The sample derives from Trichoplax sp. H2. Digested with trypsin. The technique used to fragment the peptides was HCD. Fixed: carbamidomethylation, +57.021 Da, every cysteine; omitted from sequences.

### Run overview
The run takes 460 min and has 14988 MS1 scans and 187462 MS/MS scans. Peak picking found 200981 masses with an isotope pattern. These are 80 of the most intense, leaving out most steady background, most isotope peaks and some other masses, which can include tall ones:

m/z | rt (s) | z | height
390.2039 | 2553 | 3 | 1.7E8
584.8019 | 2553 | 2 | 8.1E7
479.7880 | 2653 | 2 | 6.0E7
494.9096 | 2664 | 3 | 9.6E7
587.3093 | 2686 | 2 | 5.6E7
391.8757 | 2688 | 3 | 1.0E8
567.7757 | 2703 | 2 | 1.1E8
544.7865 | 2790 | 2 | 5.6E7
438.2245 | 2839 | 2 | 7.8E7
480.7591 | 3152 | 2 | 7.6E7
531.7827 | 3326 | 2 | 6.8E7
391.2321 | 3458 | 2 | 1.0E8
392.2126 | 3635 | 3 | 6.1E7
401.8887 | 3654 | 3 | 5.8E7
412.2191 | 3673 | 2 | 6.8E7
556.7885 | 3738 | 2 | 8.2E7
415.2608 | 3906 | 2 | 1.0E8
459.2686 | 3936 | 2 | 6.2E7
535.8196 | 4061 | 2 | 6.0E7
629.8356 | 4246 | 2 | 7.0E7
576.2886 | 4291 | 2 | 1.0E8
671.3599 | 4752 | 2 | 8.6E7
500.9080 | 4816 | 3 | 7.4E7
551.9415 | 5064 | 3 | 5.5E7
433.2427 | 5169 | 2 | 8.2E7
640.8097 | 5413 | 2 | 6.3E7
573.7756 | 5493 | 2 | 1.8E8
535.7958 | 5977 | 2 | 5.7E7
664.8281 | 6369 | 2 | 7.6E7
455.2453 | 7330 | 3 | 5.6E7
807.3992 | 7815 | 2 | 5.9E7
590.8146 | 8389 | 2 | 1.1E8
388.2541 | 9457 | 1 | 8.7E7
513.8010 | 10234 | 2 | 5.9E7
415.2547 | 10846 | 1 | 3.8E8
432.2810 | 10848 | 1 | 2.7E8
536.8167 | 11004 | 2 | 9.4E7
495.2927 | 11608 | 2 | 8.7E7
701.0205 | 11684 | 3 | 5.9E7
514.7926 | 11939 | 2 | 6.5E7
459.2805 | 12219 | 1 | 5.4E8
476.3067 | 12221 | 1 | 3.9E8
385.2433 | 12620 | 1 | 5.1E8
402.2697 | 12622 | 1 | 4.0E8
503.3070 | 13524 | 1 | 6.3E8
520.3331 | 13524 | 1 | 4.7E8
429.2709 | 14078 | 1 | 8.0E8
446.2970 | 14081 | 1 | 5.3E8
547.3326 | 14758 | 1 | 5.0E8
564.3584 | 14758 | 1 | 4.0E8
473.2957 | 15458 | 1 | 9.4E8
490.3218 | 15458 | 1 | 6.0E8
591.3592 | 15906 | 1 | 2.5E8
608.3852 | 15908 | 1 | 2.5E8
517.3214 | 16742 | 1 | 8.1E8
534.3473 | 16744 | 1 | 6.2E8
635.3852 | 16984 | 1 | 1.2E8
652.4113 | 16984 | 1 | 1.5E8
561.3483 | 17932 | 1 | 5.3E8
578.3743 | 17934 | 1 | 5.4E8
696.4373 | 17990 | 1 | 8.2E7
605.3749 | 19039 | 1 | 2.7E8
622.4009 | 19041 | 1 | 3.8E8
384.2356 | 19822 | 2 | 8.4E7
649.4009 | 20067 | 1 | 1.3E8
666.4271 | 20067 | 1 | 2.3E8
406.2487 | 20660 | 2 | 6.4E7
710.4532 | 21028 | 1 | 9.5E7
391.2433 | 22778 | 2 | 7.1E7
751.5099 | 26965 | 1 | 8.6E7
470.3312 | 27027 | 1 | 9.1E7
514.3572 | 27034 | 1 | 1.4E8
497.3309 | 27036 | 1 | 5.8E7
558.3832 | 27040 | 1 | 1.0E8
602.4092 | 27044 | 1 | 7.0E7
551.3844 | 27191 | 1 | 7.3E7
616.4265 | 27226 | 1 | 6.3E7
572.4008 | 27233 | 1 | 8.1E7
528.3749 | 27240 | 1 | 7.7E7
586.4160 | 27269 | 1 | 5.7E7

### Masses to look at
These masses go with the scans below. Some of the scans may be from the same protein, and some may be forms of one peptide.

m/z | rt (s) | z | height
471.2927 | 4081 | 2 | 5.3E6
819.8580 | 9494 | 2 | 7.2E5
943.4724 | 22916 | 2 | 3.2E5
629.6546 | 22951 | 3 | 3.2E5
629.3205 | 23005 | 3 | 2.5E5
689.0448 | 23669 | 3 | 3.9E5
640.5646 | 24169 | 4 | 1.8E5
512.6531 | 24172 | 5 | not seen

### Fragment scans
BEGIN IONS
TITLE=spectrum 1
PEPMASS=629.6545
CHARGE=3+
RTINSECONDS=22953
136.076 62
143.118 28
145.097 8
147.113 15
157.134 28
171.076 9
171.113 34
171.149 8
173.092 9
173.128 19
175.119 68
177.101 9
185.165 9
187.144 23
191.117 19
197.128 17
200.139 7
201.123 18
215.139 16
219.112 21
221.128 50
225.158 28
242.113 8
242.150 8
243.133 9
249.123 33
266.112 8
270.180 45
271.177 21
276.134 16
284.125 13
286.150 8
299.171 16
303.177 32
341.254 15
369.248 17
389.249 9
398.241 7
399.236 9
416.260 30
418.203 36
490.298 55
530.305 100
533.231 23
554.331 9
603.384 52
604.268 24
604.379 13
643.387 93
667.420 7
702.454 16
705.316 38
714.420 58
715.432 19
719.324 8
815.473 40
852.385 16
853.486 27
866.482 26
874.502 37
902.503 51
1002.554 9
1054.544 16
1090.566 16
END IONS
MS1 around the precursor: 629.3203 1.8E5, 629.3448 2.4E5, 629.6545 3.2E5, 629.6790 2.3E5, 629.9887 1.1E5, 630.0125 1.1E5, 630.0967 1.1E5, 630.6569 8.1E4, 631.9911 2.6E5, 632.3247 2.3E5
Ion assignments: 175.119: y1 +R, 389.249: y3 +LT, 490.298: y4 +T, 603.384: y5 +L, 702.454: y6 +V, 874.502: y8 +GD, 1002.554: y9 +Q, 249.123: b2 +TF, 719.324: b7-H2O, 221.128: a2
Putative peptide: TFLGTCGFQGDVLTLTR as its M+1 isotope
Confidence: 99%
Other contenders: none

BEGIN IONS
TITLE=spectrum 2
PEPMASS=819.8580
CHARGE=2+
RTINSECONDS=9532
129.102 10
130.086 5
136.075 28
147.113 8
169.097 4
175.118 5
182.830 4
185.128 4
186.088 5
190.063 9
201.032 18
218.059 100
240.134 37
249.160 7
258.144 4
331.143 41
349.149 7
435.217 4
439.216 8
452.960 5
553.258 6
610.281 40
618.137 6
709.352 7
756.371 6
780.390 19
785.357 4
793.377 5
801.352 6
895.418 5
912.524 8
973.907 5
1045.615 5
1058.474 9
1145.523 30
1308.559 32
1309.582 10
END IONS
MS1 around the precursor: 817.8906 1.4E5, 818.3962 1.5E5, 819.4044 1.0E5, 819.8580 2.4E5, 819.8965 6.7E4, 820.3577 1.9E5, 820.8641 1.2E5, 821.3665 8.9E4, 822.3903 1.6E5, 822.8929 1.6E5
Ion assignments: 147.113: y1 +K, 439.216: y3 +YE, 553.258: y4 +N, 610.281: y5 +G, 709.352: y6 +V, 780.390: y7 +A, 895.418: y8 +D, 1058.474: y9 +Y, 1145.523: y10 +S, 1308.559: y11 +Y, 218.059: b2 +GC, 331.143: b3 +I, 129.102: y1-H2O, 130.086: y1-NH3, 258.144: y2-H2O, 190.063: a2, 136.075: imm Y
Putative peptide: GCIYSYDAVGNYEK
Confidence: 99%
Other contenders: none

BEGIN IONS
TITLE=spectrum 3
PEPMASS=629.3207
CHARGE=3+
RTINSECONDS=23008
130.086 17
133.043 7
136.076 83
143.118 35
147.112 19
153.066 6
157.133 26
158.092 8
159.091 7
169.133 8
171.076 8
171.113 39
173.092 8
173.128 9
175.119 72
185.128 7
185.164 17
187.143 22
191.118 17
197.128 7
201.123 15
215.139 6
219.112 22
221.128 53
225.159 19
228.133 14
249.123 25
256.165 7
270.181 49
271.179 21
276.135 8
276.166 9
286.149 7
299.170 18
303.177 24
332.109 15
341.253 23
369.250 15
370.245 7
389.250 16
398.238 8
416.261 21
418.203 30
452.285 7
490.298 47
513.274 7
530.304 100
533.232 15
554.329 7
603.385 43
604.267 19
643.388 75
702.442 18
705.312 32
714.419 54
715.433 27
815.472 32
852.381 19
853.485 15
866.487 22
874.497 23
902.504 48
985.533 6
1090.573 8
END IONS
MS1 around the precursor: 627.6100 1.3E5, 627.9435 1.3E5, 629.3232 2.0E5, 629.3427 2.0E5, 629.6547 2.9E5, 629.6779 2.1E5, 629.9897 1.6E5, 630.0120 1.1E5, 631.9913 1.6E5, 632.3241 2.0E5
Ion assignments: 175.119: y1 +R, 276.166: y2 +T, 389.250: y3 +L, 490.298: y4 +T, 603.385: y5 +L, 874.497: y8 +GDV, 249.123: b2 +TF, 158.092: y1-NH3, 985.533: y9-NH3, 221.128: a2, 133.043: imm C(cam)
Putative peptide: TFLGTCGFQGDVLTLTR
Confidence: 99%
Other contenders: none

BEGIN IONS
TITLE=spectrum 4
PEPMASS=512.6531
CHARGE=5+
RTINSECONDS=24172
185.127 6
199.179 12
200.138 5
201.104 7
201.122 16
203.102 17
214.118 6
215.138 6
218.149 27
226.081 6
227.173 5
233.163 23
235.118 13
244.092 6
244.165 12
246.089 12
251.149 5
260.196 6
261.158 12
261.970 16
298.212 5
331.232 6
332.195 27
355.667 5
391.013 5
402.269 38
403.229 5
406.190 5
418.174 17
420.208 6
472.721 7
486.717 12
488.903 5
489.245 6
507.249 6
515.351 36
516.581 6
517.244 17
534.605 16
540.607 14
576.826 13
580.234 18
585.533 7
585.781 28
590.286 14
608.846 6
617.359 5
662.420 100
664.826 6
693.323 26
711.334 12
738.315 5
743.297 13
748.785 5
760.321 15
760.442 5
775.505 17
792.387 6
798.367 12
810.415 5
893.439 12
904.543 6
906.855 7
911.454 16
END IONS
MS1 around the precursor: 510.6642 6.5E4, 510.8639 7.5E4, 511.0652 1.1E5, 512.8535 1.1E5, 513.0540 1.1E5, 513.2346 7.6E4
Ion assignments: 420.208: y4, 580.234: y5 +C, 693.323: y6 +L, 792.387: y7 +V, 893.439: y8 +T, 810.415: y14++, 540.607: y14+++, 203.102: b2 +TT
Putative peptide: TTPMDHTGVPHILEHTVLCGSEK
Confidence: 90%
Other contenders: none

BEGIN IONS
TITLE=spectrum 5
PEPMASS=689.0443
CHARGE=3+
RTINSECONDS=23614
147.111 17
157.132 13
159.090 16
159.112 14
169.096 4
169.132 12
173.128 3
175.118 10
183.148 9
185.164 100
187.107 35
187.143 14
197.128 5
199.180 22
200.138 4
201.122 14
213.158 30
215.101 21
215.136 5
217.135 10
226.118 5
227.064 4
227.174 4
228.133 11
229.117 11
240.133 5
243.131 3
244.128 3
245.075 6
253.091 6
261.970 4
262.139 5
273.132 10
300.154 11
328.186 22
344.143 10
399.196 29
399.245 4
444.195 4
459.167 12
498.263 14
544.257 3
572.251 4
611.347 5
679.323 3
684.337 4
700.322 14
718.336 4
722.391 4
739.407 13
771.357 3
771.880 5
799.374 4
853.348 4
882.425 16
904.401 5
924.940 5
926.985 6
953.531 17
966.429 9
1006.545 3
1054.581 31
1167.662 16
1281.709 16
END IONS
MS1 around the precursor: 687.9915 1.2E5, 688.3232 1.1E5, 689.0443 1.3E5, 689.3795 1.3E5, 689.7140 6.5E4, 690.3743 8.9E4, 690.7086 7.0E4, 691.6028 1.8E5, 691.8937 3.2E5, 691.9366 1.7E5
Ion assignments: 147.111: y1 +K, 262.139: y2 +D, 399.196: y3 +H, 498.263: y4 +V, 611.347: y5 +L, 739.407: y6 +Q, 953.531: y8 +TI, 1054.581: y9 +T, 1167.662: y10 +L, 1281.709: y11 +N, 926.985: y16++, 213.158: b2 +IV, 328.186: b3 +D, 244.128: y2-H2O, 722.391: y6-NH3, 185.164: a2, 187.107: int. VD-CO, 187.143: int. LT-CO, 197.128: int. LT-H2O, 200.138: int. LN-CO, 201.122: int. VE-CO, 215.101: int. VD, 215.136: int. LT, 227.064: int. ED-H2O, 228.133: int. LN, 229.117: int. VE, 245.075: int. ED, 253.091: int. HD, 344.143: int. DVE, 459.167: int. DVED
Putative peptide: IVDVEDLNLTTIQLVHDK
Confidence: 99%
Other contenders: none

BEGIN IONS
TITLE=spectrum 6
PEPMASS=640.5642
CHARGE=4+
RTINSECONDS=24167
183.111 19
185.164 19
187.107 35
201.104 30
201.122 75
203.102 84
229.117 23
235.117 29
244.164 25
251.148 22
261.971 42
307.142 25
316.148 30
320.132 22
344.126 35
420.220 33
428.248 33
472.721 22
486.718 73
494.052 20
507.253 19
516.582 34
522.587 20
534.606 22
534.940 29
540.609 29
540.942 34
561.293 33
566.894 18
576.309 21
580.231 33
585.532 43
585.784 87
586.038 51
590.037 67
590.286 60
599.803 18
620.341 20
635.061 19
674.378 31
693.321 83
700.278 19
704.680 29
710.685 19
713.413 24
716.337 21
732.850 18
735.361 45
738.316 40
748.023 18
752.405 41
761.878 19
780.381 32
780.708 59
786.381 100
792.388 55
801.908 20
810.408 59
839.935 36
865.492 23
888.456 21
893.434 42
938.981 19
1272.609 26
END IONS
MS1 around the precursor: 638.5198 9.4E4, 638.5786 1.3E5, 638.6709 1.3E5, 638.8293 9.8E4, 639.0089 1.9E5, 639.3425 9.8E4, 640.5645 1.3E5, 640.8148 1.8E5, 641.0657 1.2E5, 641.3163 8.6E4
Same neutral mass as scan 4, at another charge and at about the same time. The peaks in common include scan 4's b2, y5, y6, y7, y8, y14++ and y14+++.
Ion assignments: 580.231: y5, 693.321: y6 +L, 792.388: y7 +V, 893.434: y8 +T, 1272.609: y11 +LEH, 761.878: y13++ +HI, 810.408: y14++ +P, 540.609: y14+++, 888.456: y16++ +GV, 938.981: y17++ +T, 786.381: y21+++, 590.037: y21++++, 203.102: b2 +TT, 344.126: int. PMD, 540.942: y14+++ isotope, 590.286: y21++++ isotope
Putative peptide: TTPMDHTGVPHILEHTVLCGSEK
Confidence: 90%
Other contenders: none

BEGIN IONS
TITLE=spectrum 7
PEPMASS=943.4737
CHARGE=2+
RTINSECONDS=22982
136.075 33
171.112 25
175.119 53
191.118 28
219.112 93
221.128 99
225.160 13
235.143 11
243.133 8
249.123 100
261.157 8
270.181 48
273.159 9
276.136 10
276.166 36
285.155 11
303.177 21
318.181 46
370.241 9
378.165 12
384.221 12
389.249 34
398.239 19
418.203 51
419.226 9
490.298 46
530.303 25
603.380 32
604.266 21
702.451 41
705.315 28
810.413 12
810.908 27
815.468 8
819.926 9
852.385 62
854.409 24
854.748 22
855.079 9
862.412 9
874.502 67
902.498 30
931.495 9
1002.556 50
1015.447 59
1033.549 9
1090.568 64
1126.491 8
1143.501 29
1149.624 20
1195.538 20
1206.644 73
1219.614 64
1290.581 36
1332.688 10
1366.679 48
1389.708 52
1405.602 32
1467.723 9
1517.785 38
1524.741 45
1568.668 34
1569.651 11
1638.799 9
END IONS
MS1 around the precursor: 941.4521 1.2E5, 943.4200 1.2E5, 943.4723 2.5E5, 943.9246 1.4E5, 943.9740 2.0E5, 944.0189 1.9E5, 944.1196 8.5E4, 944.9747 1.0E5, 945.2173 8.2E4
The same neutral mass as scan 3, in a different charge state and at about the same time. Shared peaks include that scan's b2, y1, y2, y3, y4, y5 and y8.
Ion assignments: 175.119: y1 +R, 276.166: y2 +T, 389.249: y3 +L, 490.298: y4 +T, 603.380: y5 +L, 702.451: y6 +V, 874.502: y8 +GD, 1002.556: y9 +Q, 1149.624: y10 +F, 1206.644: y11 +G, 1366.679: y12 +C, 1467.723: y13 +T, 1524.741: y14 +G, 249.123: b2 +TF, 419.226: b4 +LG, 810.413: y15-H2O++, 810.908: y15-NH3++, 221.128: a2, 171.112: int. LG, 261.157: int. FL, 318.181: int. FLG
Putative peptide: TFLGTCGFQGDVLTLTR
Confidence: 99%
Other contenders: none

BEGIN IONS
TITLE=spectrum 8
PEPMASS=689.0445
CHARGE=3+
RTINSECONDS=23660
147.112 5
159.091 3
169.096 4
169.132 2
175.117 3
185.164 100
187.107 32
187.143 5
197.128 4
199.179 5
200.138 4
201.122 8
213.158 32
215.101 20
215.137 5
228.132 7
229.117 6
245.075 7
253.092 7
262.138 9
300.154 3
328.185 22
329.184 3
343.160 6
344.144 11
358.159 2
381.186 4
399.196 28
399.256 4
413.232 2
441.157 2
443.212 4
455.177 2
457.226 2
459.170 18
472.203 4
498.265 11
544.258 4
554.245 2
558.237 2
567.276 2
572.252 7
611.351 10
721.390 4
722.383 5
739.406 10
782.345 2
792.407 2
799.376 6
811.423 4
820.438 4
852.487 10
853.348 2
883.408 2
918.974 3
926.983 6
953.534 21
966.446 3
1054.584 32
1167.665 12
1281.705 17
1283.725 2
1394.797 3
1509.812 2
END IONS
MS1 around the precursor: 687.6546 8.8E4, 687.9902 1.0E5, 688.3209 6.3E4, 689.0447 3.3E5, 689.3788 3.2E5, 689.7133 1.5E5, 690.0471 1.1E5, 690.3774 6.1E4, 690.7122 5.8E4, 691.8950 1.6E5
The same precursor as scan 5. The peaks in common include that scan's y4, y5, y6, y8, y9, y10, y11 and y16++.
Ion assignments: 147.112: y1 +K, 262.138: y2 +D, 399.196: y3 +H, 498.265: y4 +V, 611.351: y5 +L, 739.406: y6 +Q, 852.487: y7 +I, 953.534: y8 +T, 1054.584: y9 +T, 1167.665: y10 +L, 1281.705: y11 +N, 1394.797: y12 +L, 1509.812: y13 +D, 926.983: y16++ +DVE, 213.158: b2 +IV, 328.185: b3 +D, 381.186: y3-H2O, 721.390: y6-H2O, 722.383: y6-NH3, 811.423: y14-NH3++, 185.164: a2, 187.107: int. VD-CO, 187.143: int. LT-CO, 197.128: int. LT-H2O, 200.138: int. LN-CO, 201.122: int. VE-CO, 215.101: int. VD, 215.137: int. LT, 228.132: int. LN, 229.117: int. VE, 245.075: int. ED, 253.092: int. HD, 343.160: int. DLN, 344.144: int. DVE, 358.159: int. EDL, 443.212: int. VDVE, 457.226: int. VEDL, 459.170: int. DVED, 472.203: int. EDLN
Putative peptide: IVDVEDLNLTTIQLVHDK
Confidence: 99%
Other contenders: none

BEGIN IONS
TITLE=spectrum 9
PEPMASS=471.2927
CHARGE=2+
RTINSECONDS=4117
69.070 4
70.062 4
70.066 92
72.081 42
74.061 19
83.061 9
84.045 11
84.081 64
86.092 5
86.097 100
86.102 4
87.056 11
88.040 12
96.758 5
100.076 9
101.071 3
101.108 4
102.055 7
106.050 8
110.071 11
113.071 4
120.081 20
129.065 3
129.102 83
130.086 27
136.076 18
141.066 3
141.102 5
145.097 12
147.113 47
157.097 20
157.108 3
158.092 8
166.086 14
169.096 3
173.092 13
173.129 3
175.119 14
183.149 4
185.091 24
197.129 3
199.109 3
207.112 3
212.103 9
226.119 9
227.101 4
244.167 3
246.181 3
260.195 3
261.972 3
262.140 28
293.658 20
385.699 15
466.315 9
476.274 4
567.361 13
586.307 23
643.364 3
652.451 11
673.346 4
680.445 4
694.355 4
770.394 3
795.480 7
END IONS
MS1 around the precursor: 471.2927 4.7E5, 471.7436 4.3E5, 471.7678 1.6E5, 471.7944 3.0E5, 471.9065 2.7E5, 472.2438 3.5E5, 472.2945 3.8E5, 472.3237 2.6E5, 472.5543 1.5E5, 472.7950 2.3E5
Ion assignments: 147.113: y1 +K, 262.140: y2 +D, 476.274: y4 +TI, 466.315: b4, 567.361: b5 +T, 680.445: b6 +I, 795.480: b7 +D, 129.102: y1-H2O, 130.086: y1-NH3, 652.451: a6, 70.066: imm P, 72.081: imm V, 74.061: imm T, 84.081: imm K-NH3, 86.097: imm L/I, 88.040: imm D, 101.108: imm K
Putative peptide: RVPLTIDK
Confidence: 90%
Other contenders: none

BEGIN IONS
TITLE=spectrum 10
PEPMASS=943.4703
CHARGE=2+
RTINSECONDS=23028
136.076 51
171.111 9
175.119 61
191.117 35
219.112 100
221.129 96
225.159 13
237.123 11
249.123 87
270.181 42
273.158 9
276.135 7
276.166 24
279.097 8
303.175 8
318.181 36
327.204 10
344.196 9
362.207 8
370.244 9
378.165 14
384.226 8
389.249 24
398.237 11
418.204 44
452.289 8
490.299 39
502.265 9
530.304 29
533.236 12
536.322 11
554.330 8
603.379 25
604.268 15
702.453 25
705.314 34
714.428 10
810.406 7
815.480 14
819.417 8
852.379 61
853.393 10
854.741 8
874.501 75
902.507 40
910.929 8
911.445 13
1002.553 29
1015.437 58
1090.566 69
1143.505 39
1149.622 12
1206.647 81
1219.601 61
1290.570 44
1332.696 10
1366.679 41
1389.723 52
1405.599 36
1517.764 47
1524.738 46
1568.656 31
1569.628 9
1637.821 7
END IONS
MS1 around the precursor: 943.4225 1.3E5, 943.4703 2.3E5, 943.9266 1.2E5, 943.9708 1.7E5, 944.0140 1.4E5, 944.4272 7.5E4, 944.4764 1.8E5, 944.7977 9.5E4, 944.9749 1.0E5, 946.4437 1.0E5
Same precursor as scan 7. The peaks in common include that scan's y5, y6, y8, y9, y10, y11, y12 and y14.
Ion assignments: 175.119: y1 +R, 276.166: y2 +T, 389.249: y3 +L, 490.299: y4 +T, 603.379: y5 +L, 702.453: y6 +V, 874.501: y8 +GD, 1002.553: y9 +Q, 1149.622: y10 +F, 1206.647: y11 +G, 1366.679: y12 +C, 1524.738: y14 +GT, 1637.821: y15 +L, 819.417: y15++, 249.123: b2 +TF, 362.207: b3 +L, 810.406: y15-H2O++, 344.196: b3-H2O, 502.265: b5-H2O, 221.129: a2
Putative peptide: TFLGTCGFQGDVLTLTR
Confidence: 90%
Other contenders: none
Probably co-isolated: FAVYDFQYFTADGGER/2 at m/z 943.43, with 219.112: b2, 318.181: b3, 418.204: y4, 604.268: y6, 705.314: y7, 852.379: y8, 1143.505: y10, 1290.570: y11, 1405.599: y12, 1568.656: y13

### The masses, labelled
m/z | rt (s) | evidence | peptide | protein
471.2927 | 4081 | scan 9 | RVPLTIDK | Proteasome subunit beta (B3RNH6)
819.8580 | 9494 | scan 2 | GCIYSYDAVGNYEK | Proteasome subunit beta (B3RNH6)
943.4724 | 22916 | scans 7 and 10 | TFLGTCGFQGDVLTLTR | Proteasome subunit beta (B3RNH6)
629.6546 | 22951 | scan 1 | TFLGTCGFQGDVLTLTR as its M+1 isotope | Proteasome subunit beta (B3RNH6)
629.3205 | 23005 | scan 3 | TFLGTCGFQGDVLTLTR | Proteasome subunit beta (B3RNH6)
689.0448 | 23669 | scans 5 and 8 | IVDVEDLNLTTIQLVHDK | Presequence protease, mitochondrial (B3RYN5)
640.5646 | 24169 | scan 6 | TTPMDHTGVPHILEHTVLCGSEK | Presequence protease, mitochondrial (B3RYN5)
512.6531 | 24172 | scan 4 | TTPMDHTGVPHILEHTVLCGSEK | Presequence protease, mitochondrial (B3RYN5)

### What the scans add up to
- Scans 1, 2, 3, 7, 9 and 10: 3 peptides of Proteasome subunit beta (TRIADDRAFT_20878, B3RNH6, Trichoplax adhaerens). These scans cover residues 72-88, 141-154 and 185-192 of its 235 residues.
- Scans 4, 5, 6 and 8: 2 peptides of Presequence protease, mitochondrial (TRIADDRAFT_25744, B3RYN5, Trichoplax adhaerens). These scans cover residues 15-32 and 55-77 of its 935 residues.